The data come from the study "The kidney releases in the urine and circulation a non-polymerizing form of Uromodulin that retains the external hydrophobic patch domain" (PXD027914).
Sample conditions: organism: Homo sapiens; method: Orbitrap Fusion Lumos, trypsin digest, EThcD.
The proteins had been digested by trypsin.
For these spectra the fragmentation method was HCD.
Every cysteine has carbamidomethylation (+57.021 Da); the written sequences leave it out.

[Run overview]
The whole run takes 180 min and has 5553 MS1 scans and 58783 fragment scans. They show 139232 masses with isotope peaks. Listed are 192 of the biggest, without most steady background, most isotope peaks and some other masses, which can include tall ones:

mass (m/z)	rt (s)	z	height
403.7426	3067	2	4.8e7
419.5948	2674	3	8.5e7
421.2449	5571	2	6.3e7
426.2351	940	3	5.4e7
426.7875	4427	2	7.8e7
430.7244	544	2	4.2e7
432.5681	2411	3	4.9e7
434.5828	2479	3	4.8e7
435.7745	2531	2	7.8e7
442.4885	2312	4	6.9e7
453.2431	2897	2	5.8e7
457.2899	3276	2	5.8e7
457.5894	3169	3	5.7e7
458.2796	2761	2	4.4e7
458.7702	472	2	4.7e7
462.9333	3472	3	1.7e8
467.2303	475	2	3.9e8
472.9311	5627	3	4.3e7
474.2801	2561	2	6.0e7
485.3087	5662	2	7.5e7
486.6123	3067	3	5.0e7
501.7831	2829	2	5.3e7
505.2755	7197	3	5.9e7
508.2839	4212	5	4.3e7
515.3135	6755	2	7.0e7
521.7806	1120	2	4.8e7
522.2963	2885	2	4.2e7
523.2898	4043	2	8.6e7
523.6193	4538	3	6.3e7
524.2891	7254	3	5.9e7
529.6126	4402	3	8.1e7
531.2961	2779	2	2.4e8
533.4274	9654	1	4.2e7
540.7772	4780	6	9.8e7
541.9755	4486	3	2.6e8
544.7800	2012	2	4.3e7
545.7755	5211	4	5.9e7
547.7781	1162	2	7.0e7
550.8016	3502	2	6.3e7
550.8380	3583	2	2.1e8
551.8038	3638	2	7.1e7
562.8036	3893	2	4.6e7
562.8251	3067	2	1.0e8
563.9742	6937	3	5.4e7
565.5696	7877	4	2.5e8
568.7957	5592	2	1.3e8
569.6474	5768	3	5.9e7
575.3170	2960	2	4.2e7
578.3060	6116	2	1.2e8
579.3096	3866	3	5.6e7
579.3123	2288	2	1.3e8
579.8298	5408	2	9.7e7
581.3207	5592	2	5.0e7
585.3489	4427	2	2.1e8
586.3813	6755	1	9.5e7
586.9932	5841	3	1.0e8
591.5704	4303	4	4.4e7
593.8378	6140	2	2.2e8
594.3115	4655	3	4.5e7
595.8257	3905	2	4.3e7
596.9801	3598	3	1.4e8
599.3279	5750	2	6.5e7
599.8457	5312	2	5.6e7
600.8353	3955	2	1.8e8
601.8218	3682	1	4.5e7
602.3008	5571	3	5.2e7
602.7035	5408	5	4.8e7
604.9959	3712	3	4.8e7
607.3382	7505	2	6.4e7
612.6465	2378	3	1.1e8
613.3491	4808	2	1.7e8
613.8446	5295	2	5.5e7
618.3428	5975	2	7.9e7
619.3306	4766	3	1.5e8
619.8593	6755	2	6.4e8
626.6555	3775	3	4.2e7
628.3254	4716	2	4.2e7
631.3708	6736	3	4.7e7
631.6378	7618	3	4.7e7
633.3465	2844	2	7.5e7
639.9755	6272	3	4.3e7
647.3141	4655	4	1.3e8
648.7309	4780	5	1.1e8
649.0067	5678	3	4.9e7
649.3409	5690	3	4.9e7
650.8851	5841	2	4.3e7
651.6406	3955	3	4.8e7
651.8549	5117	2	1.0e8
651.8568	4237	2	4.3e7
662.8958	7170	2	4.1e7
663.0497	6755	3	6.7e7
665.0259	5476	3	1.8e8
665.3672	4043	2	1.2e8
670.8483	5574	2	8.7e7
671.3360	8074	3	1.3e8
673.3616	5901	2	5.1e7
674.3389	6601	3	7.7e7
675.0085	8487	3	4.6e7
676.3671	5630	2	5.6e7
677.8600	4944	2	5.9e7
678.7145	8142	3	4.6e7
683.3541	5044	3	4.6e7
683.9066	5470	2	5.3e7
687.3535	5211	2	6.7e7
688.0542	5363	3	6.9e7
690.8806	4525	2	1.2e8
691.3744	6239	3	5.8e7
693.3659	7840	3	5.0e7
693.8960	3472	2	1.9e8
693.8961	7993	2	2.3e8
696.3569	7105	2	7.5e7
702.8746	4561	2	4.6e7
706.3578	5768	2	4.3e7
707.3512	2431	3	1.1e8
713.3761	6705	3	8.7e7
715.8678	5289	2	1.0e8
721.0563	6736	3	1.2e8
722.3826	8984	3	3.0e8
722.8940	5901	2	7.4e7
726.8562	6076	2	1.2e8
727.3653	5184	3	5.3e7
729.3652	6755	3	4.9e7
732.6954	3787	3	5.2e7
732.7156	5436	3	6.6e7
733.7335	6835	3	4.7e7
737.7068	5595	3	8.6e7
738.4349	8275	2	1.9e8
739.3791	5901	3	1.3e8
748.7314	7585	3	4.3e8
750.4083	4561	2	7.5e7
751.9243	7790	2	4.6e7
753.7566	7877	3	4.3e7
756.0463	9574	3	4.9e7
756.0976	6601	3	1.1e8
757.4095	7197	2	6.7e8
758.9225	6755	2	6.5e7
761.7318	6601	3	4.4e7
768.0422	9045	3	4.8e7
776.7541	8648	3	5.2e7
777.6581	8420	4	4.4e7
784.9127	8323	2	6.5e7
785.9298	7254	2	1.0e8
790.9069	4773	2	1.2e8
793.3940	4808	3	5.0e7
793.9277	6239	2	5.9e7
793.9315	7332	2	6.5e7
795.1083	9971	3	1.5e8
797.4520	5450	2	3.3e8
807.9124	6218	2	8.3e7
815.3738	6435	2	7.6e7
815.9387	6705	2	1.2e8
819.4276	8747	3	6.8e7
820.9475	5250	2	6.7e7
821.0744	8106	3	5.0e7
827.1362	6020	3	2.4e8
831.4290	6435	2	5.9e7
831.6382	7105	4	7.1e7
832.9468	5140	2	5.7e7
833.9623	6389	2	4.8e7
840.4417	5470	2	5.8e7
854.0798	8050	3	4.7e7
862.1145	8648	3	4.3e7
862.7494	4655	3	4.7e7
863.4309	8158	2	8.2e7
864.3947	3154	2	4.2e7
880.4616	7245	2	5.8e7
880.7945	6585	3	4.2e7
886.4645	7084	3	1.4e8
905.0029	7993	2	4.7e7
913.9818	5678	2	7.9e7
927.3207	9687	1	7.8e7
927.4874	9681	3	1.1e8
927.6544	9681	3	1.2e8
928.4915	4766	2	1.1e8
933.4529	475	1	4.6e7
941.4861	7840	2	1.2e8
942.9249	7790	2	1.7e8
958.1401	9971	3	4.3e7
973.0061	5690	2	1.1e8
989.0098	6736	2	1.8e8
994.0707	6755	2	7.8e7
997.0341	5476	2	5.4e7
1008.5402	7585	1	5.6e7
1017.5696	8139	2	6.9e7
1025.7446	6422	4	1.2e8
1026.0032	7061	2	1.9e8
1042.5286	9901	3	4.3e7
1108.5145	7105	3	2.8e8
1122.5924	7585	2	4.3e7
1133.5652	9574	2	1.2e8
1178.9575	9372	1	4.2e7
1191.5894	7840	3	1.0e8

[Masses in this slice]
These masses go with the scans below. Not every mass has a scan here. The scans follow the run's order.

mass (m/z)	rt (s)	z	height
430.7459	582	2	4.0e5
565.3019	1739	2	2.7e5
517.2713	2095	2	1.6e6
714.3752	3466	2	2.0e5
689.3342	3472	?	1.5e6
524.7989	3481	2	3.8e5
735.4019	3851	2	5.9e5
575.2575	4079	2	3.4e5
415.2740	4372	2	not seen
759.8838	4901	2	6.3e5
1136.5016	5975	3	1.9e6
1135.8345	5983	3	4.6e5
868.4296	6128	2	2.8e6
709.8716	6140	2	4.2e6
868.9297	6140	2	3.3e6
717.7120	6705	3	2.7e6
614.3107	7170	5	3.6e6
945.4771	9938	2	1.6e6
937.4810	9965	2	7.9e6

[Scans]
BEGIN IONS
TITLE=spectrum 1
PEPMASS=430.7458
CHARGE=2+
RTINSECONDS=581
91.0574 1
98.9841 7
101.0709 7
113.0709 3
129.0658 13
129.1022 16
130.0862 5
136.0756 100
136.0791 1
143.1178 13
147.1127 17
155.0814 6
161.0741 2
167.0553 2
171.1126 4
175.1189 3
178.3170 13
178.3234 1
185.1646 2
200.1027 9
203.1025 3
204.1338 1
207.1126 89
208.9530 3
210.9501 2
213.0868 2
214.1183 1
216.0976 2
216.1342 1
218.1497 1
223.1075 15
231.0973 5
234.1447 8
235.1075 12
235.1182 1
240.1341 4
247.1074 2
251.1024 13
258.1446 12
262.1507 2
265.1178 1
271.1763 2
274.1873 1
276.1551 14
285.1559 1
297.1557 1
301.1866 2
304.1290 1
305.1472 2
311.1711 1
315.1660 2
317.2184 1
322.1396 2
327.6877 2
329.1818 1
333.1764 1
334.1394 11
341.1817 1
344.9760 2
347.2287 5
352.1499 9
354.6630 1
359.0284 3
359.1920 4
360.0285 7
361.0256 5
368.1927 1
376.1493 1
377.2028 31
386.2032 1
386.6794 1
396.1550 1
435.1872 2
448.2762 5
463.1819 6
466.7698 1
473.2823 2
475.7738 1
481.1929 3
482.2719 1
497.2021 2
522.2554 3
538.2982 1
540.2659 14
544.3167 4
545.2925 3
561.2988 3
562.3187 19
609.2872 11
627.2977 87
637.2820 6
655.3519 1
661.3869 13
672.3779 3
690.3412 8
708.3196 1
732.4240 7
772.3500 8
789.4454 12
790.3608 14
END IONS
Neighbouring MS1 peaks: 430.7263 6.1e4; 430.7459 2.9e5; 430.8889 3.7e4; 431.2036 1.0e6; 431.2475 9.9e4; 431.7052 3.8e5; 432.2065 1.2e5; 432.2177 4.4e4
Annotation: 101.0709 [a2], 129.0658 [b2], 129.1022 [y1-H2O], 130.0862 [y1-NH3], 147.1127 [y1], 200.1027 [b3], 216.1342 [y2-H2O], 234.1447 [y2], 347.2287 [y3], 448.2762 [y4], 545.2925 [y5-NH3], 562.3187 [y5], 661.3869 [y6], 732.4240 [y7], 789.4454 [y8]
Proposed sequence: AGAVNTLSK
Chance of being right: 99%
Further peaks fit a co-eluting peptide: AYSYTEK (2+), giving 235.1075 [b2], 276.1551 [y2], 322.1396 [b3], 377.2028 [y3], 540.2659 [y4], 627.2977 [y5], 790.3608 [y6]

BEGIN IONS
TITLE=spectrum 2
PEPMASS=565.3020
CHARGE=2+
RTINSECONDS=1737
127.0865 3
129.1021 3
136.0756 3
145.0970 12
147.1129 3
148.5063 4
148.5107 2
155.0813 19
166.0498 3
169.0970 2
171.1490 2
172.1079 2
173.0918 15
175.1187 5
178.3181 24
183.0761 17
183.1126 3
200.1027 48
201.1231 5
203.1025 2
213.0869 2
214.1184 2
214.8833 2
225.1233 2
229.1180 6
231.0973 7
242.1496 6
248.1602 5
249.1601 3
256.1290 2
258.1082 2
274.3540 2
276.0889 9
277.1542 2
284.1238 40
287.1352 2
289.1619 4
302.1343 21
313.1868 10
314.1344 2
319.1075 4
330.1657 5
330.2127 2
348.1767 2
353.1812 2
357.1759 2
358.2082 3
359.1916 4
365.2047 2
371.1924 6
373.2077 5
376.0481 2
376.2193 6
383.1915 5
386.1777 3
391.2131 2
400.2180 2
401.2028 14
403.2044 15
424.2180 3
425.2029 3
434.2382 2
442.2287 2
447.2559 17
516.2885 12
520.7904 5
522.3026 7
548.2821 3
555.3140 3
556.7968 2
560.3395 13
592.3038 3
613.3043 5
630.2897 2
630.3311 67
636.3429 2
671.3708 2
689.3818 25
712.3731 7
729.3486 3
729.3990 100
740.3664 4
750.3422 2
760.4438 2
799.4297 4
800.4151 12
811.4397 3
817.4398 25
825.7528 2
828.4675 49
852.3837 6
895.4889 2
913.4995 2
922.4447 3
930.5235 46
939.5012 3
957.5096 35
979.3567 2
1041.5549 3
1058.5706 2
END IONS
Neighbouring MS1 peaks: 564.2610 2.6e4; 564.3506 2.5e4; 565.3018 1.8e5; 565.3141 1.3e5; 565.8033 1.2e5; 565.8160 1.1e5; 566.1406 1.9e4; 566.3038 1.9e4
Annotation: 145.0970 [a2], 155.0813 [b2-H2O], 173.0918 [b2], 175.1187 [y1], 201.1231 [internal EV-CO], 203.1025 [internal TE-CO], 213.0869 [internal TE-H2O], 214.1184 [internal VN], 229.1180 [internal EV], 231.0973 [internal TE], 284.1238 [b3-H2O], 289.1619 [y2], 302.1343 [b3], 313.1868 [internal VVN], 330.1657 [internal TEV], 365.2047 [y6++], 373.2077 [a4], 383.1915 [b4-H2O], 386.1777 [y3-NH3], 401.2028 [b4], 403.2044 [y3], 442.2287 [internal EVVN], 516.2885 [y4], 613.3043 [y5-NH3], 630.3311 [y5], 712.3731 [y6-NH3], 729.3990 [y6], 811.4397 [y7-NH3], 828.4675 [y7], 939.5012 [y8-H2O], 957.5096 [y8]
Proposed sequence: ATEVVNLNNR
Chance of being right: 99%

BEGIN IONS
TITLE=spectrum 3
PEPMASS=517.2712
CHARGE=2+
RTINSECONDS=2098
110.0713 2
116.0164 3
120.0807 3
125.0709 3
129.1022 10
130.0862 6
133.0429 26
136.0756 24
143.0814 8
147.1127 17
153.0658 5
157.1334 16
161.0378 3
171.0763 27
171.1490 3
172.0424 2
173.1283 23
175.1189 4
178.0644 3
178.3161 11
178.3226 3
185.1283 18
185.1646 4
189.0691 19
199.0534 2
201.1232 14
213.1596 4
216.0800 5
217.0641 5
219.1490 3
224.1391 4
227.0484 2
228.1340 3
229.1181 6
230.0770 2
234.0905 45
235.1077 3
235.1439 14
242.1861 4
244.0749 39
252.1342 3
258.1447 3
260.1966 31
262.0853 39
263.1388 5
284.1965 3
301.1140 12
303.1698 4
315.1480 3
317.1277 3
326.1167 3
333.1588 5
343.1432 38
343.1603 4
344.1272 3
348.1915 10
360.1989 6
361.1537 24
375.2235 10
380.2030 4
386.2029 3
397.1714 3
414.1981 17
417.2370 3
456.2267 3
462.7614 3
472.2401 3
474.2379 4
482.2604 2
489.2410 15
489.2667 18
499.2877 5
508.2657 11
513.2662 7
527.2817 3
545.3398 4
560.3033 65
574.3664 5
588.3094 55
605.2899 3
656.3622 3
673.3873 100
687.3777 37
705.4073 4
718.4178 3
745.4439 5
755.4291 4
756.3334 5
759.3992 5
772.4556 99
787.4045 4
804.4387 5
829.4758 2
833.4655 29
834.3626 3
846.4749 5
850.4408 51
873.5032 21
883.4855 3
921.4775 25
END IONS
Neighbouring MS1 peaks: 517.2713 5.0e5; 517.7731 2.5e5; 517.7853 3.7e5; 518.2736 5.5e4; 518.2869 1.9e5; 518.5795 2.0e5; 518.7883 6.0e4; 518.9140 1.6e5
Annotation: 129.1022 [y1-H2O], 130.0862 [y1-NH3], 133.0429 [a1], 147.1127 [y1], 173.1283 [internal TV-CO], 185.1646 [internal VL-CO], 201.1232 [internal TV], 213.1596 [internal VL], 229.1181 [internal DL], 230.0770 [internal ND], 234.0905 [a2], 242.1861 [y2-H2O], 244.0749 [b2-H2O], 260.1966 [y2], 262.0853 [b2], 284.1965 [internal VLA], 301.1140 [internal AND], 333.1588 [a3], 343.1432 [b3-H2O], 343.1603 [internal NDL], 361.1537 [b3], 375.2235 [y3], 414.1981 [internal LAND], 456.2267 [b4-H2O], 472.2401 [y4-NH3], 474.2379 [b4], 489.2667 [y4], 508.2657 [p-H2O++], 560.3033 [y5], 656.3622 [y6-NH3], 673.3873 [y6], 755.4291 [y7-NH3], 756.3334 [b7-H2O], 772.4556 [y7], 873.5032 [y8]
Proposed sequence: CTVLANDLK
Chance of being right: 99%
Further peaks fit a co-eluting peptide: IAYVVENAR (2+), giving 175.1189 [y1], 185.1283 [b2], 348.1915 [b3], 360.1989 [y3], 489.2410 [y4], 588.3094 [y5], 687.3777 [y6], 850.4408 [y7], 921.4775 [y8]

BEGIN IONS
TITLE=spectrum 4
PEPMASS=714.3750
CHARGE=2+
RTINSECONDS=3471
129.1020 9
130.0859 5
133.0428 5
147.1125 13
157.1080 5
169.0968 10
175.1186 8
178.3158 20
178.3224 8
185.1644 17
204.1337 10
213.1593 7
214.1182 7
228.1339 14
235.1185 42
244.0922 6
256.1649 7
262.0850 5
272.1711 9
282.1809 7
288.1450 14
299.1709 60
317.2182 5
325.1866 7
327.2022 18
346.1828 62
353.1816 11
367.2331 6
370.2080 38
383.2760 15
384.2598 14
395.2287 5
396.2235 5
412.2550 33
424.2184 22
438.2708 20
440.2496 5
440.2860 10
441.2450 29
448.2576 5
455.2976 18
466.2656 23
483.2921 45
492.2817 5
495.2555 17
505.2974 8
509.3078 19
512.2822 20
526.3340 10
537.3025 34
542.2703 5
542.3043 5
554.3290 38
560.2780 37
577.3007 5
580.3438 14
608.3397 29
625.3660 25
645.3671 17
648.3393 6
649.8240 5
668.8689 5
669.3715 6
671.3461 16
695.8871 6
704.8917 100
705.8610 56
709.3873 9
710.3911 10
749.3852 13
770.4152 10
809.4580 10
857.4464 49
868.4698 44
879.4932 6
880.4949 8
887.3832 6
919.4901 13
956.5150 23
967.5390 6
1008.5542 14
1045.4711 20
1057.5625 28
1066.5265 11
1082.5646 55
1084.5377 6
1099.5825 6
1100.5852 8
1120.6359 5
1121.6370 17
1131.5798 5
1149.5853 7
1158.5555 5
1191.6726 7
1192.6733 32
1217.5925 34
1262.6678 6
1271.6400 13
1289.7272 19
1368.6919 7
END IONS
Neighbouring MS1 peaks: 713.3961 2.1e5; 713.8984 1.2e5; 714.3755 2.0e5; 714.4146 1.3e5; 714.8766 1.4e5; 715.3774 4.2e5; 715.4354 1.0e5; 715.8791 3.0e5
Annotation: 133.0428 [imm C(cam)], 157.1080 [y1-H2O], 175.1186 [y1], 346.1828 [y3], 383.2760 [b3], 542.2703 [y5-H2O], 560.2780 [y5], 705.8610 [p-NH3++], 868.4698 [b7], 967.5390 [b8], 1045.4711 [y9], 1082.5646 [b9], 1158.5555 [y10], 1271.6400 [y11]
Proposed sequence: RIIPCLDVDNGR
Chance of being right: 99%
Further peaks fit a co-eluting peptide: HPAIQAVGFTGSLK (2+), giving 147.1125 [y1], 235.1185 [b2], 505.2974 [y5], 709.3873 [y7], 879.4932 [y9], 1120.6359 [y11], 1191.6726 [y12]

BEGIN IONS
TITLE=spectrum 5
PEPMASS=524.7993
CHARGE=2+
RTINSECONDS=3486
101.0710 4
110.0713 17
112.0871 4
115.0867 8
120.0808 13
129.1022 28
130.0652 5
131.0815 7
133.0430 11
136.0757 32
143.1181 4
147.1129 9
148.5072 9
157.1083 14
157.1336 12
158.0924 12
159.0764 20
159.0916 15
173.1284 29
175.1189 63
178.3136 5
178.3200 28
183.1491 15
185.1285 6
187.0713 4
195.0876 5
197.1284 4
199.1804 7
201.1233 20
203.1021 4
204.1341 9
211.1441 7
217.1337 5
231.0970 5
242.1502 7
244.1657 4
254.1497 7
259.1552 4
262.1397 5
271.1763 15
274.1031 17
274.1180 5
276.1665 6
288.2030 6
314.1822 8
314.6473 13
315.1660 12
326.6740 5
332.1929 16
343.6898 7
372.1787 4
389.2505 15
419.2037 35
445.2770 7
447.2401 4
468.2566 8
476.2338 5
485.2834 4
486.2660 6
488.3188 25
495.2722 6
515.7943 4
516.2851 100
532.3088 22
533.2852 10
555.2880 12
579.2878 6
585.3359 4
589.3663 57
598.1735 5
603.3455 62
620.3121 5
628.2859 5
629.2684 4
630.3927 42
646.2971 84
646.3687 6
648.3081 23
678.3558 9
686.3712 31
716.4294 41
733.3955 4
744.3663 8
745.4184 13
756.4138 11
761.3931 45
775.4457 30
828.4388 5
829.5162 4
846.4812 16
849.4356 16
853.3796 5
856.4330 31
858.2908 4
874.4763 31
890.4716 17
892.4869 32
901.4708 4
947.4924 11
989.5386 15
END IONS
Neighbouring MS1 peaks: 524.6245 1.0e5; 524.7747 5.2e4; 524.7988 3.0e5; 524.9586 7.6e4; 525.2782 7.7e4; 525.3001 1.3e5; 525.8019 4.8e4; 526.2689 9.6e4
Annotation: 112.0871 [imm R-NH3], 120.0808 [imm F], 157.1083 [y1-H2O], 158.0924 [y1-NH3], 175.1189 [y1], 271.1763 [y2-NH3], 274.1031 [internal DAS], 288.2030 [y2], 419.2037 [b3], 515.7943 [p-H2O++], 516.2851 [p-NH3++], 620.3121 [a6], 630.3927 [y6], 648.3081 [b6], 733.3955 [a7], 744.3663 [b7-NH3], 745.4184 [y7], 761.3931 [b7], 846.4812 [a8], 874.4763 [b8], 892.4869 [y8]
Proposed sequence: RFDASALLR
Chance of being right: 99%

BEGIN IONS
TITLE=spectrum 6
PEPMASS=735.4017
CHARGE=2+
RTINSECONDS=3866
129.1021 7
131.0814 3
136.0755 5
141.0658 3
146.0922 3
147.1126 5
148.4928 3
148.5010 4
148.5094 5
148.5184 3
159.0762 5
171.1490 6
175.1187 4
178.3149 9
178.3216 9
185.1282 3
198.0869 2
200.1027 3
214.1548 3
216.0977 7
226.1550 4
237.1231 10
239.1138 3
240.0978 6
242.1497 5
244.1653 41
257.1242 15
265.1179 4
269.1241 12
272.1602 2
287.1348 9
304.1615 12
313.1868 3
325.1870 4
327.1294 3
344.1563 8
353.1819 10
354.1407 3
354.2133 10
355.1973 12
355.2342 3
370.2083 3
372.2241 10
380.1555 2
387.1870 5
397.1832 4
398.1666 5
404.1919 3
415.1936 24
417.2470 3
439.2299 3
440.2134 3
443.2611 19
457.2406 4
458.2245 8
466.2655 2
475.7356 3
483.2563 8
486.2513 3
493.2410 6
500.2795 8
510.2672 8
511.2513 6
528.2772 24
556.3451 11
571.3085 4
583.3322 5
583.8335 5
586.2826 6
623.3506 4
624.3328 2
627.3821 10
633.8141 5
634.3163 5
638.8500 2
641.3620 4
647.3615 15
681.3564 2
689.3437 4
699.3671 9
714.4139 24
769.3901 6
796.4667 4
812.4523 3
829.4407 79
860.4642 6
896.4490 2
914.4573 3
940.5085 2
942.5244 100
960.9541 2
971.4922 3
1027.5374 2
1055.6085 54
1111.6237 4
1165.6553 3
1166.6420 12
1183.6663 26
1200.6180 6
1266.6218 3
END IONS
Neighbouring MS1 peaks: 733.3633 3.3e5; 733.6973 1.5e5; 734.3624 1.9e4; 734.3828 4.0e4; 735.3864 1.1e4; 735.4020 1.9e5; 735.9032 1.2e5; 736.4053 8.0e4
Annotation: 129.1021 [y1-H2O], 131.0814 [a2], 141.0658 [b2-H2O], 147.1126 [y1], 159.0762 [b2], 185.1282 [internal AL], 198.0869 [internal SQ-H2O], 200.1027 [internal AQ], 214.1548 [internal QL-CO], 216.0977 [internal SQ], 226.1550 [y2-H2O], 242.1497 [internal QL], 244.1653 [y2], 257.1242 [internal QQ], 269.1241 [b3-H2O], 272.1602 [internal SAL], 287.1348 [b3], 313.1868 [internal LAQ], 344.1563 [internal SQQ], 354.2133 [y3-H2O], 355.1973 [y3-NH3], 355.2342 [internal QLI], 370.2083 [internal QQL], 372.2241 [y3], 387.1870 [internal IDSA], 397.1832 [b4-H2O], 398.1666 [b4-NH3], 415.1936 [b4], 443.2611 [y4], 457.2406 [internal SQQL], 500.2795 [a5], 510.2672 [b5-H2O], 511.2513 [b5-NH3], 528.2772 [b5], 556.3451 [y5], 583.3322 [y11-H2O++], 583.8335 [y11-H2O++ isotope], 623.3506 [b6-H2O], 624.3328 [b6-NH3], 627.3821 [y6], 641.3620 [b6], 647.3615 [y12-H2O++], 714.4139 [y7], 829.4407 [y8], 896.4490 [b9-H2O], 914.4573 [b9], 942.5244 [y9], 1027.5374 [b10], 1055.6085 [y10], 1165.6553 [y11-H2O], 1166.6420 [y11-NH3], 1183.6663 [y11]
Proposed sequence: ASQQLIDSALAQPK
Chance of being right: 99%

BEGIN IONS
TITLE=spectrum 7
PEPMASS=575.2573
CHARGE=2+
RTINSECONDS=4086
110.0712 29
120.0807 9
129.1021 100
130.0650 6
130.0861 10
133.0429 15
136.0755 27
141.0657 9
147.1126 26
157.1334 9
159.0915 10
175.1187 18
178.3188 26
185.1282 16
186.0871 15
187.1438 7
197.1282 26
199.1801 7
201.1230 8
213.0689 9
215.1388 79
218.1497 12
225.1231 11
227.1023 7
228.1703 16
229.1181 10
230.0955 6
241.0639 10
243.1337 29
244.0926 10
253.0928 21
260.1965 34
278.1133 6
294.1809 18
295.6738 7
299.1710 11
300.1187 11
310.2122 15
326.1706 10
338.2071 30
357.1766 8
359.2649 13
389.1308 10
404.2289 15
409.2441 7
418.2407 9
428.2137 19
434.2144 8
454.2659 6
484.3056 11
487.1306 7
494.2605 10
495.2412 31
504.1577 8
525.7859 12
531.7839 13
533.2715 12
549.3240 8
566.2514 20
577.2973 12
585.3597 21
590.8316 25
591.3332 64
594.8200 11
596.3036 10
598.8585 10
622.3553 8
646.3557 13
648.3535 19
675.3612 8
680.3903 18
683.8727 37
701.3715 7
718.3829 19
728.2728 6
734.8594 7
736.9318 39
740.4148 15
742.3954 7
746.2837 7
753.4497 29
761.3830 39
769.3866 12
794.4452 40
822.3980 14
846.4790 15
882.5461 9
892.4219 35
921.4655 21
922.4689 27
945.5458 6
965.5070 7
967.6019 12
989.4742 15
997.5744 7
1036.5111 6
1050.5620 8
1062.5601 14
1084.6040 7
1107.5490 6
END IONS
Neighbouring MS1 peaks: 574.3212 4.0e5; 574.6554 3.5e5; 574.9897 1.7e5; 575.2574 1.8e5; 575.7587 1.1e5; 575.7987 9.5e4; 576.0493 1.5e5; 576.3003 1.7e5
Annotation: 129.1021 [y1-H2O], 130.0861 [y1-NH3], 133.0429 [a1], 147.1126 [y1], 159.0915 [imm W], 201.1230 [y2-NH3], 218.1497 [y2], 230.0955 [a2], 389.1308 [b3], 404.2289 [y3], 495.2412 [y8++], 504.1577 [b4], 533.2715 [y4], 566.2514 [p-H2O++], 646.3557 [y5], 728.2728 [b6-H2O], 746.2837 [b6], 761.3830 [y6], 892.4219 [y7], 989.4742 [y8]
Proposed sequence: CPMDIEWAK
Chance of being right: 99%

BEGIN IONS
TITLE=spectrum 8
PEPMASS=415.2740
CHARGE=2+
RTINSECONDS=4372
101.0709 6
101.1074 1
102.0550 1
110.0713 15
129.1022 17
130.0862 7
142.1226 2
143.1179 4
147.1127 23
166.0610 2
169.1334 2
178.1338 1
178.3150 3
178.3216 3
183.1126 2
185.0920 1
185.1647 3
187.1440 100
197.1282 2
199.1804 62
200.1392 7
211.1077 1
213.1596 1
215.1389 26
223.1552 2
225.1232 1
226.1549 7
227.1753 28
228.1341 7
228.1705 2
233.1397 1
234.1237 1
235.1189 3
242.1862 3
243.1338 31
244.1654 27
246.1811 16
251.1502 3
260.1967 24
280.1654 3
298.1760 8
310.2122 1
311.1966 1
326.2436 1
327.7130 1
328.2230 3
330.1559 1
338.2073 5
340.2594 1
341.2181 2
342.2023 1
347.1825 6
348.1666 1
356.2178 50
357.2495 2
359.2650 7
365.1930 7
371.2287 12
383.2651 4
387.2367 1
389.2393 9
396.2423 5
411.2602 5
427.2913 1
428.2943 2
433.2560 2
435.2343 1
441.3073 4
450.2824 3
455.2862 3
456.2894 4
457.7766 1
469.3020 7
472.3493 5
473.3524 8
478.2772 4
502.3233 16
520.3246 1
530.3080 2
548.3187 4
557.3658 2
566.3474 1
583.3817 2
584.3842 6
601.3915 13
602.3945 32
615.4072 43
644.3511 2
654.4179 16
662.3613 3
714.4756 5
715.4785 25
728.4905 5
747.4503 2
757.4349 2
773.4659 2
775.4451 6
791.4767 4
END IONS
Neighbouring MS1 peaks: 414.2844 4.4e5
Annotation: 101.1074 [imm K], 102.0550 [imm E], 129.1022 [y1-H2O], 130.0862 [y1-NH3], 147.1127 [y1], 187.1440 [a2], 197.1282 [b2-H2O], 215.1389 [b2], 242.1862 [y2-H2O], 260.1967 [y2], 310.2122 [b3-H2O], 328.2230 [b3], 338.2073 [internal LLE-H2O], 340.2594 [internal LLL], 356.2178 [internal LLE], 371.2287 [y3-H2O], 389.2393 [y3], 441.3073 [b4], 469.3020 [internal LLLE], 502.3233 [y4], 615.4072 [y5], 728.4905 [y6]
Proposed sequence: TLLLELK
Chance of being right: 99%

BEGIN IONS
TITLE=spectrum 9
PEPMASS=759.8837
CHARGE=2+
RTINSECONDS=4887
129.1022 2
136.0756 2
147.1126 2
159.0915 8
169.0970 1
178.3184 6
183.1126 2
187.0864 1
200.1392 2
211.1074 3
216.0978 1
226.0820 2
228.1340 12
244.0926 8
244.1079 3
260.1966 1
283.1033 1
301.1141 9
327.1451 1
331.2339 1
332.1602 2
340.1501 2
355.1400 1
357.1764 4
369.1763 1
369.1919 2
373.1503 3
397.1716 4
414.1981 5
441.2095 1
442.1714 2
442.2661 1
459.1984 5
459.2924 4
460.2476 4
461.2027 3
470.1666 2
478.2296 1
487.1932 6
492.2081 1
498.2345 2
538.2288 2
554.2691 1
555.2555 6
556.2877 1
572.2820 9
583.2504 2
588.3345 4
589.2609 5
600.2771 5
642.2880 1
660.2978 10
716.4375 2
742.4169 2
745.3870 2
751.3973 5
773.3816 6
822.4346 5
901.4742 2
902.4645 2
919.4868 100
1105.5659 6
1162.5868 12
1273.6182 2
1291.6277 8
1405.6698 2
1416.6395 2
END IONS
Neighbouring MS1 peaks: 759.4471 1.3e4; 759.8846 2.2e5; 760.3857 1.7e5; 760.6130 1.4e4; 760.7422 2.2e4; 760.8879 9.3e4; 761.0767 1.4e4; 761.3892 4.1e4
Annotation: 129.1022 [y1-H2O], 136.0756 [imm Y], 147.1126 [y1], 159.0915 [imm W], 169.0970 [internal PA], 200.1392 [a2], 211.1074 [b2-NH3], 216.0978 [internal NE-CO], 226.0820 [internal NE-H2O], 228.1340 [b2], 244.0926 [internal NE], 244.1079 [internal GW], 260.1966 [y2], 283.1033 [internal NEG-H2O], 301.1141 [internal NEG], 331.2339 [y3], 332.1602 [internal PAY], 340.1501 [b3-NH3], 355.1400 [internal EGW-H2O], 357.1764 [b3], 373.1503 [internal EGW], 397.1716 [b4-NH3], 414.1981 [b4], 442.2661 [y4-NH3], 459.2924 [y4], 460.2476 [y8++], 461.2027 [internal PAYE], 487.1932 [internal NEGW], 492.2081 [internal AYEQ], 572.2820 [a5], 583.2504 [b5-NH3], 588.3345 [y5], 589.2609 [internal PAYEQ], 600.2771 [b5], 660.2978 [internal PAYEQA], 751.3973 [y6], 822.4346 [y7], 901.4742 [y8-H2O], 902.4645 [y8-NH3], 919.4868 [y8], 1105.5659 [y9], 1162.5868 [y10], 1273.6182 [y11-H2O], 1291.6277 [y11], 1405.6698 [y12]
Proposed sequence: INEGWPAYEQALK
Chance of being right: 99%

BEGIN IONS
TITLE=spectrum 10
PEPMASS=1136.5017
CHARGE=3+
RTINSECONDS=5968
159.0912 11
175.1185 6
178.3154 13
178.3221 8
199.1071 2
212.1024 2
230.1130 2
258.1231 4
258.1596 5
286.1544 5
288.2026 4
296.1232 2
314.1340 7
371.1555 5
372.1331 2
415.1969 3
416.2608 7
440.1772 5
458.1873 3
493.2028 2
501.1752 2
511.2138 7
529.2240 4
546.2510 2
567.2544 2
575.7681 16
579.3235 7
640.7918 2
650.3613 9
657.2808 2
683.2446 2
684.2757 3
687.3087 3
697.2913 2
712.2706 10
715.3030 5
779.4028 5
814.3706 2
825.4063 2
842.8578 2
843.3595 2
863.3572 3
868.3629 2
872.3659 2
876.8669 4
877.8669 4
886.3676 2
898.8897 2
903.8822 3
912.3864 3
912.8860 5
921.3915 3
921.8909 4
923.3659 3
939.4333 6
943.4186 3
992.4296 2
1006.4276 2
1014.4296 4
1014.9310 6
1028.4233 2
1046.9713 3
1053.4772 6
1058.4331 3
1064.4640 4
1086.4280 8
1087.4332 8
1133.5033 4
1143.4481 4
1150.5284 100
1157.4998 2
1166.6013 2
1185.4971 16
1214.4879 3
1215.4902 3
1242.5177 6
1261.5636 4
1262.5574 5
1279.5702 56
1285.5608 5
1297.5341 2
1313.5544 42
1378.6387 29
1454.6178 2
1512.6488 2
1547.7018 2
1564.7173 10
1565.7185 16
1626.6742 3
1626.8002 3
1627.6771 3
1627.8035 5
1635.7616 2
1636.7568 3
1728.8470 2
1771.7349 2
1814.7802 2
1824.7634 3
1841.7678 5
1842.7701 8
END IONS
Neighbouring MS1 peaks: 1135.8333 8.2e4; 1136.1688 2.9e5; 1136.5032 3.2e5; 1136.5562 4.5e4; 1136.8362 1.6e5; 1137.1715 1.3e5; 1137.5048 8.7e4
Annotation: 159.0912 [imm W], 175.1185 [y1], 199.1071 [internal PT], 212.1024 [internal PN], 258.1231 [internal AW], 258.1596 [internal WV-CO], 286.1544 [internal WV], 288.2026 [y2], 296.1232 [internal PTD-H2O], 314.1340 [internal PTD], 371.1555 [internal PTDG], 372.1331 [internal PNC], 415.1969 [internal WVE], 416.2608 [y3], 458.1873 [internal PTDGS], 501.1752 [internal EPNC], 529.2240 [internal PTDGSA], 567.2544 [y9-NH3++], 575.7681 [y9++], 579.3235 [y4], 650.3613 [y5], 657.2808 [b12++], 684.2757 [a6], 697.2913 [b13-NH3++], 712.2706 [b6], 779.4028 [y6], 876.8669 [b17-H2O++], 912.3864 [b18-H2O++], 912.8860 [b18-H2O++ isotope], 921.3915 [b18++], 921.8909 [b18++ isotope], 923.3659 [b8], 939.4333 [y7], 1014.4296 [b19++], 1014.9310 [b19++ isotope], 1046.9713 [y18++], 1053.4772 [y8], 1058.4331 [a9], 1086.4280 [b9], 1087.4332 [b9 isotope], 1133.5033 [y9-NH3], 1150.5284 [y9], 1157.4998 [a10], 1185.4971 [b10], 1242.5177 [b11], 1261.5636 [y10-H2O], 1262.5574 [y10-H2O isotope], 1279.5702 [y10], 1285.5608 [a12], 1313.5544 [b12], 1378.6387 [y11], 1547.7018 [y12-NH3], 1564.7173 [y12], 1565.7185 [y12 isotope], 1626.6742 [b15], 1627.6771 [b15 isotope], 1635.7616 [y13], 1636.7568 [y13 isotope], 1841.7678 [b18], 1842.7701 [b18 isotope]
Proposed sequence: VADCEHPNYVGAPTDGSAWVEPNCEAYQIR isolated at M+2
Chance of being right: 99%

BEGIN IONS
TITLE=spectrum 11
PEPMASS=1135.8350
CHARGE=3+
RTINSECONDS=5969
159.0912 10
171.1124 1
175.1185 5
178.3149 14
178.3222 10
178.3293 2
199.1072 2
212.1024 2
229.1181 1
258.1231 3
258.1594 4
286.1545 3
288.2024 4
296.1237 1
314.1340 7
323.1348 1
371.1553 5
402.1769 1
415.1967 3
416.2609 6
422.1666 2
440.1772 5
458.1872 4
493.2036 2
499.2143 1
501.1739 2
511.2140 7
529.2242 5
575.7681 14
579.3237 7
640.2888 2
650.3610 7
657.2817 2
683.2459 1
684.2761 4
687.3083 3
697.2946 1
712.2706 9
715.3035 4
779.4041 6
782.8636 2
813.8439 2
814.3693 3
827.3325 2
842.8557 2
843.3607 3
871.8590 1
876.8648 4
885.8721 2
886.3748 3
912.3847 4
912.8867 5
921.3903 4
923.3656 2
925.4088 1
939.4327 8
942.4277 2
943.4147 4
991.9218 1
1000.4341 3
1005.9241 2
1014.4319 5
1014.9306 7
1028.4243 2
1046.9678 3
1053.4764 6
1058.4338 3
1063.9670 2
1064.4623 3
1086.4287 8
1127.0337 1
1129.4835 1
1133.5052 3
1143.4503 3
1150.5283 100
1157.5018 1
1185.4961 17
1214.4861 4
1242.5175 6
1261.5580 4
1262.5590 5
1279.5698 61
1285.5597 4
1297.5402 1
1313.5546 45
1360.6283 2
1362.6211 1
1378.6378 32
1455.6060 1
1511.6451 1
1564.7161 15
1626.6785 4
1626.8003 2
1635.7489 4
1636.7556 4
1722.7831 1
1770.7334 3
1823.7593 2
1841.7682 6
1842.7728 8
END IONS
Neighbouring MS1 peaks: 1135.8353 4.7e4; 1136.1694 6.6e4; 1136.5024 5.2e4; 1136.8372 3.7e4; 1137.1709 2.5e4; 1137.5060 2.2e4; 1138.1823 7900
Annotation: 159.0912 [imm W], 171.1124 [b2], 175.1185 [y1], 199.1072 [internal PT], 212.1024 [internal PN], 229.1181 [internal VE], 258.1231 [internal AW], 258.1594 [internal WV-CO], 286.1545 [internal WV], 288.2024 [y2], 296.1237 [internal PTD-H2O], 314.1340 [internal PTD], 371.1553 [internal PTDG], 402.1769 [internal GSAW], 415.1967 [internal WVE], 416.2609 [y3], 458.1872 [internal PTDGS], 501.1739 [internal EPNC], 529.2242 [internal PTDGSA], 575.7681 [y9++], 579.3237 [y4], 640.2888 [y10++], 650.3610 [y5], 657.2817 [b12++], 684.2761 [a6], 697.2946 [b13-NH3++], 712.2706 [b6], 779.4041 [y6], 782.8636 [y12++], 813.8439 [b15++], 876.8648 [b17-H2O++], 885.8721 [b17++], 886.3748 [b17++ isotope], 912.3847 [b18-H2O++], 912.8867 [b18-H2O++ isotope], 921.3903 [b18++], 923.3656 [b8], 939.4327 [y7], 1005.9241 [b19-NH3++], 1014.4319 [b19++], 1014.9306 [b19++ isotope], 1046.9678 [y18++], 1053.4764 [y8], 1058.4338 [a9], 1063.9670 [b20++], 1064.4623 [b20++ isotope], 1086.4287 [b9], 1133.5052 [y9-NH3], 1150.5283 [y9], 1157.5018 [a10], 1185.4961 [b10], 1242.5175 [b11], 1261.5580 [y10-H2O], 1262.5590 [y10-H2O isotope], 1279.5698 [y10], 1285.5597 [a12], 1313.5546 [b12], 1360.6283 [y11-H2O], 1378.6378 [y11], 1511.6451 [b14], 1564.7161 [y12], 1626.6785 [b15], 1635.7489 [y13], 1636.7556 [y13 isotope], 1722.7831 [y14], 1770.7334 [b17], 1823.7593 [b18-H2O], 1841.7682 [b18], 1842.7728 [b18 isotope]
Proposed sequence: VADCEHPNYVGAPTDGSAWVEPNCEAYQIR
Chance of being right: 99%

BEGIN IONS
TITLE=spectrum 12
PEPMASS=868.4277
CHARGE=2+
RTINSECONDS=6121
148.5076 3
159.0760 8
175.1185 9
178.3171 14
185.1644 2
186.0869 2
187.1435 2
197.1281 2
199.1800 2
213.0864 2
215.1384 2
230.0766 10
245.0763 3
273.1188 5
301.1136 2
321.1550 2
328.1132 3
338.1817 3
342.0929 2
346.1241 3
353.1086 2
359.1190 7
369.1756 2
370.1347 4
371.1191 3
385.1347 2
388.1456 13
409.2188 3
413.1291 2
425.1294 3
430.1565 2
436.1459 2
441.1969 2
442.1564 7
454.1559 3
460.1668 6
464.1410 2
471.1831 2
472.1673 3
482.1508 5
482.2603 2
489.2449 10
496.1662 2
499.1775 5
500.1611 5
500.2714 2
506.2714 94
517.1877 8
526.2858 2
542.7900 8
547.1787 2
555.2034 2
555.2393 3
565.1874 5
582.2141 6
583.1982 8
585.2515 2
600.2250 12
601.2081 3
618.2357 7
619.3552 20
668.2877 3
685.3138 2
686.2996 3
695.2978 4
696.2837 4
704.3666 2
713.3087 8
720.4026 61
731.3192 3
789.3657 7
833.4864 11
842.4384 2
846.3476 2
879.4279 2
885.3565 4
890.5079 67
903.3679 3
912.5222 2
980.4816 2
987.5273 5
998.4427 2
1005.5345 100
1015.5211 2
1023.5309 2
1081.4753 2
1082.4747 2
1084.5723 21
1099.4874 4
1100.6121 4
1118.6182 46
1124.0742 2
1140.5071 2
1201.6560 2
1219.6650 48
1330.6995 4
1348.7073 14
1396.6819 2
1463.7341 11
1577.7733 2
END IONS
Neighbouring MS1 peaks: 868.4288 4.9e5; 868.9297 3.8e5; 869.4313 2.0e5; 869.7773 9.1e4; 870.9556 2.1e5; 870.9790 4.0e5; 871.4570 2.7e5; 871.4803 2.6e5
Annotation: 159.0760 [b2], 175.1185 [y1], 186.0869 [internal AN], 187.1435 [internal TI-CO], 197.1281 [internal TI-H2O], 215.1384 [internal TI], 230.0766 [internal ND], 245.0763 [internal DE], 273.1188 [b3], 301.1136 [internal AND], 321.1550 [y2-NH3], 328.1132 [internal DET-H2O], 338.1817 [y2], 346.1241 [internal DET], 359.1190 [internal NDE], 370.1347 [b4-H2O], 371.1191 [b4-NH3], 388.1456 [b4], 409.2188 [y3], 430.1565 [internal ANDE], 460.1668 [internal NDET], 489.2449 [y4-NH3], 499.1775 [b5-H2O], 500.1611 [b5-NH3], 506.2714 [y4], 517.1877 [b5], 600.2250 [b6-H2O], 601.2081 [b6-NH3], 618.2357 [b6], 619.3552 [y5], 713.3087 [b7-H2O], 720.4026 [y6], 731.3192 [b7], 833.4864 [y7], 846.3476 [b8], 885.3565 [b9-H2O], 890.5079 [y8], 903.3679 [b9], 987.5273 [y9-H2O], 998.4427 [b10-H2O], 1005.5345 [y9], 1099.4874 [b11-H2O], 1100.6121 [y10-H2O], 1118.6182 [y10], 1201.6560 [y11-H2O], 1219.6650 [y11], 1330.6995 [y12-H2O], 1348.7073 [y12], 1463.7341 [y13], 1577.7733 [y14]
Proposed sequence: SANDETIDGITLPAYR
Chance of being right: 50%
Could also be: SANDETLDGITLPAYR - 50%
The sequence fits with Ile and with Leu.

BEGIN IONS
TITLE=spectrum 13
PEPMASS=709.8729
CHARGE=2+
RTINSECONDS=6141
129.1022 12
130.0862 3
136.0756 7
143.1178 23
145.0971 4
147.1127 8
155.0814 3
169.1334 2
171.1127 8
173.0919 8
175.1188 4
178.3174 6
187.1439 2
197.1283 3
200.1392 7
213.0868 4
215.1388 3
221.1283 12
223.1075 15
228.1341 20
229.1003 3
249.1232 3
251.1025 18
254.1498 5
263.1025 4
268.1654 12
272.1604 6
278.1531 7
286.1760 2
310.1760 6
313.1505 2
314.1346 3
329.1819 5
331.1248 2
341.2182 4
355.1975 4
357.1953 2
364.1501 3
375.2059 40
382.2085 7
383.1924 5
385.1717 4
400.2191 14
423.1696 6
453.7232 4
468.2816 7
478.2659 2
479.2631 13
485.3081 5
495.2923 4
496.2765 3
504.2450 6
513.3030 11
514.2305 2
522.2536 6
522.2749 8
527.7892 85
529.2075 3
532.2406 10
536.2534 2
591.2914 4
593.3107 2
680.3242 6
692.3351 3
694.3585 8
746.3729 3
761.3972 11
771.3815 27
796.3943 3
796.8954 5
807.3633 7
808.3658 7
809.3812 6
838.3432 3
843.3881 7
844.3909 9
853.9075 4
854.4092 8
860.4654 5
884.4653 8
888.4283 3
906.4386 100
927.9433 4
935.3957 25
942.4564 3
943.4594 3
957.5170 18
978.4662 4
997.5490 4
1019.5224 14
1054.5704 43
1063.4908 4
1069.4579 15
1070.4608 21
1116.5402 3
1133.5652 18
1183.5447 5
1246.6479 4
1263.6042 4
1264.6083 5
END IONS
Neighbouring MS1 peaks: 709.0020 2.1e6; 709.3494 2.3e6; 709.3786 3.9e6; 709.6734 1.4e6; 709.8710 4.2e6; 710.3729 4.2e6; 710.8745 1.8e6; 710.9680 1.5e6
Annotation: 129.1022 [y1-H2O], 130.0862 [y1-NH3], 145.0971 [a2], 147.1127 [y1], 155.0814 [b2-H2O], 173.0919 [b2], 268.1654 [b3-H2O], 278.1531 [y2], 286.1760 [b3], 314.1346 [internal PDT], 329.1819 [internal TLN], 341.2182 [internal LNL], 357.1953 [y3-H2O], 375.2059 [y3], 382.2085 [b4-H2O], 383.1924 [b4-NH3], 385.1717 [internal PDTA], 400.2191 [b4], 453.7232 [y8++], 485.3081 [a5], 495.2923 [b5-H2O], 496.2765 [b5-NH3], 513.3030 [b5], 522.2749 [y4], 532.2406 [internal PDTAF], 593.3107 [y5], 694.3585 [y6], 809.3812 [y7], 888.4283 [y8-H2O], 906.4386 [y8], 1019.5224 [y9], 1116.5402 [y10-NH3], 1133.5652 [y10], 1246.6479 [y11]
Proposed sequence: ATLNLPDTAFPMK
Chance of being right: 99%

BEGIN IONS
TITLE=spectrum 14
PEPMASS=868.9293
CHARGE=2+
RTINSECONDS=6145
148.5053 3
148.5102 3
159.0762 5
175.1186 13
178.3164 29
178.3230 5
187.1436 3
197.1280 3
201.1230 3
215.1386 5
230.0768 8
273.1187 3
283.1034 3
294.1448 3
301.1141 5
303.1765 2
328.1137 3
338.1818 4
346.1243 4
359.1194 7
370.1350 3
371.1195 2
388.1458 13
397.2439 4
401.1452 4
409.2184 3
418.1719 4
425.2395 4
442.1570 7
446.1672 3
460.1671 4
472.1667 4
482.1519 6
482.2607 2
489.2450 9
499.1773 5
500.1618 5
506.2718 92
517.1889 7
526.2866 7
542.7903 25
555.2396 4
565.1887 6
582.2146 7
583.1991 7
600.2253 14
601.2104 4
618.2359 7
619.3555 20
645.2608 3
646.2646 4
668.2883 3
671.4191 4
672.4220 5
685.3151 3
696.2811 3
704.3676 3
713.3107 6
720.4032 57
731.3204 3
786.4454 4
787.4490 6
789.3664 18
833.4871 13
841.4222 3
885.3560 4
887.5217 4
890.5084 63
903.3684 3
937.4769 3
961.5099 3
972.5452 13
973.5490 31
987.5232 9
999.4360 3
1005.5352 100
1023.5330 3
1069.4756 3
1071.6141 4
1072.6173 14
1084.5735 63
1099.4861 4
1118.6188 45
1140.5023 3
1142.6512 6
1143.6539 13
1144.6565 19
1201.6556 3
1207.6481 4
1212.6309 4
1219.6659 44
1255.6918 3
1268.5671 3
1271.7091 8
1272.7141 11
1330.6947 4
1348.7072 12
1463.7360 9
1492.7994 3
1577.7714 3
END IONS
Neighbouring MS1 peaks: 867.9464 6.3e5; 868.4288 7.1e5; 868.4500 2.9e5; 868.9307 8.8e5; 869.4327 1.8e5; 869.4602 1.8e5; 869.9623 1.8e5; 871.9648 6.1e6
Annotation: 159.0762 [b2], 175.1186 [y1], 187.1436 [internal TI-CO], 197.1280 [internal TI-H2O], 215.1386 [internal TI], 230.0768 [internal ND], 273.1187 [b3], 301.1141 [internal AND], 328.1137 [internal DET-H2O], 338.1818 [y2], 346.1243 [internal DET], 359.1194 [internal NDE], 370.1350 [b4-H2O], 371.1195 [b4-NH3], 388.1458 [b4], 409.2184 [y3], 460.1671 [internal NDET], 489.2450 [y4-NH3], 499.1773 [b5-H2O], 500.1618 [b5-NH3], 506.2718 [y4], 517.1889 [b5], 600.2253 [b6-H2O], 601.2104 [b6-NH3], 618.2359 [b6], 619.3555 [y5], 713.3107 [b7-H2O], 720.4032 [y6], 731.3204 [b7], 833.4871 [y7], 885.3560 [b9-H2O], 890.5084 [y8], 903.3684 [b9], 987.5232 [y9-H2O], 1005.5352 [y9], 1099.4861 [b11-H2O], 1118.6188 [y10], 1201.6556 [y11-H2O], 1219.6659 [y11], 1330.6947 [y12-H2O], 1348.7072 [y12], 1463.7360 [y13], 1577.7714 [y14]
Proposed sequence: SANDETIDGITLPAYR isolated at M+1
Chance of being right: 50%
Could also be: SANDETLDGITLPAYR isolated at M+1 - 50%
The sequence fits with Ile and with Leu.

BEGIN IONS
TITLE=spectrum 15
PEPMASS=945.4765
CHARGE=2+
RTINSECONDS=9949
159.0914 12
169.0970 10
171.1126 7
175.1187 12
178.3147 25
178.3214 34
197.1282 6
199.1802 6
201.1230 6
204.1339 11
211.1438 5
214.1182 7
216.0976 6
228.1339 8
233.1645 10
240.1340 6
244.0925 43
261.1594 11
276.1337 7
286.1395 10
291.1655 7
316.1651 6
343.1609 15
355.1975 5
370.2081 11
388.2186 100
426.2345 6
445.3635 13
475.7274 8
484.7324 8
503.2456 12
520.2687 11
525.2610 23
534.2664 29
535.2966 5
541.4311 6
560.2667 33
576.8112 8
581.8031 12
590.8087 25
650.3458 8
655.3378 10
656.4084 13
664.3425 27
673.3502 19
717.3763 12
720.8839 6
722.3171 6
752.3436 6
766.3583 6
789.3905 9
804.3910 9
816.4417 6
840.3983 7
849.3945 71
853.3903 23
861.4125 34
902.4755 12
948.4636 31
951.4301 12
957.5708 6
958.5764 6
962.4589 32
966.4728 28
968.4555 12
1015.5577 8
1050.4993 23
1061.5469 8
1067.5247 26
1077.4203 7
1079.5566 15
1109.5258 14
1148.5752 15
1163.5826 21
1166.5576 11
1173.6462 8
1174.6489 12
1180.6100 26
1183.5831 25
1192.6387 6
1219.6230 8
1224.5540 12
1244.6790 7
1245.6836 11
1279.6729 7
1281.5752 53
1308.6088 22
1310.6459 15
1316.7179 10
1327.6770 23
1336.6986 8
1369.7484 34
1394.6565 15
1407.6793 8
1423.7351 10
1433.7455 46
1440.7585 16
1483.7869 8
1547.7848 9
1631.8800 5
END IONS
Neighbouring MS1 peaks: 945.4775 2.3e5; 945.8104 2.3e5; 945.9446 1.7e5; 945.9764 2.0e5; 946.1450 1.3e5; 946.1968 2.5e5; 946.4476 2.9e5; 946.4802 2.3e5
Annotation: 175.1187 [y1], 216.0976 [a2], 244.0925 [b2], 343.1609 [b3], 717.3763 [y13++], 766.3583 [y6], 789.3905 [y7-CH4SO], 853.3903 [y7], 902.4755 [y8-CH4SO], 948.4636 [y8-H2O], 966.4728 [y8], 1015.5577 [y9-CH4SO], 1061.5469 [y9-H2O], 1079.5566 [y9], 1192.6387 [y10], 1279.6729 [y11], 1336.6986 [y12], 1369.7484 [y13-CH4SO], 1433.7455 [y13], 1483.7869 [y14-CH4SO], 1547.7848 [y14]
Proposed sequence: DQVNPGSLILSAEM(ox)MLR
Chance of being right: 50%
Could also be: DQVNPGSLILSAEMM(ox)LR - 45%
Positional isomers that this scan does not fully resolve.

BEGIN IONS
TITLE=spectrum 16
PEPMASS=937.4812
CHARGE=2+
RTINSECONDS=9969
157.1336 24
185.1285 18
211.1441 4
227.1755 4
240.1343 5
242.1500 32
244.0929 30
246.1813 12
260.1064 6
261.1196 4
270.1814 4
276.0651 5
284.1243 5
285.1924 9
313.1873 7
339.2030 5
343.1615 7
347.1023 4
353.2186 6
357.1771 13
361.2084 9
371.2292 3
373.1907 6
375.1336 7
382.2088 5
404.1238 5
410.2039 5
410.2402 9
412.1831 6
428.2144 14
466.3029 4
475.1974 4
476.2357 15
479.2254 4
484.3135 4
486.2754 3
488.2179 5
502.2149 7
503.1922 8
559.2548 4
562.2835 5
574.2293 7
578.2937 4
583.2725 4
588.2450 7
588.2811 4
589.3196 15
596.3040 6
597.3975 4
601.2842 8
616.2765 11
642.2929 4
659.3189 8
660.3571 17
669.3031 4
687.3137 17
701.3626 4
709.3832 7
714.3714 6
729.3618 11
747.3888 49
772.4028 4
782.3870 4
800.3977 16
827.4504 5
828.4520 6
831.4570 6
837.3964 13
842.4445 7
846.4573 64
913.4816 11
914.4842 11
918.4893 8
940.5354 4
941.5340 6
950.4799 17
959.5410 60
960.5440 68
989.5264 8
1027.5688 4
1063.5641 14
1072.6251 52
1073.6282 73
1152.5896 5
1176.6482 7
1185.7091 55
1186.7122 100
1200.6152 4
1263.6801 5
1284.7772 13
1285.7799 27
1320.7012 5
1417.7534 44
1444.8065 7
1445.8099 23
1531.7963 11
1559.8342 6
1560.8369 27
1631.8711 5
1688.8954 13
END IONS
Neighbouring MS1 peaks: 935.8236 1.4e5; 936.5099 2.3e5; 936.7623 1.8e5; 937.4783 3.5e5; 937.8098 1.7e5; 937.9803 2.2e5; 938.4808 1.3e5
Annotation: 244.0929 [b2], 343.1615 [b3], 709.3832 [y13++], 837.3964 [y7], 950.4799 [y8], 1063.5641 [y9], 1176.6482 [y10], 1263.6801 [y11], 1320.7012 [y12], 1417.7534 [y13], 1531.7963 [y14]
Proposed sequence: DQVNPGSLILSAEMMLR
Chance of being right: 90%

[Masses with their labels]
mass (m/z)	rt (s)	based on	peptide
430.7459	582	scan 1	AGAVNTLSK
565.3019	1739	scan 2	ATEVVNLNNR
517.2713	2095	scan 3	CTVLANDLK
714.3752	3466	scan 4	RIIPCLDVDNGR
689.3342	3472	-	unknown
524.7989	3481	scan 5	RFDASALLR
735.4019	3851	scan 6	ASQQLIDSALAQPK
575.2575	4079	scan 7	CPMDIEWAK
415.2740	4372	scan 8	TLLLELK
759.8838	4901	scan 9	INEGWPAYEQALK
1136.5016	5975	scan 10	VADCEHPNYVGAPTDGSAWVEPNCEAYQIR isolated at M+2
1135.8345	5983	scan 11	VADCEHPNYVGAPTDGSAWVEPNCEAYQIR
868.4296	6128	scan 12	SANDETIDGITLPAYR (I or L uncertain)
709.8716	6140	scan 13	ATLNLPDTAFPMK
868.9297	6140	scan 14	SANDETIDGITLPAYR isolated at M+1 (I or L uncertain)
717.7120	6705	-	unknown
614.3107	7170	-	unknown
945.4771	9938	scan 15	DQVNPGSLILSAEM(ox)MLR (site uncertain)
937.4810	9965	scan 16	DQVNPGSLILSAEMMLR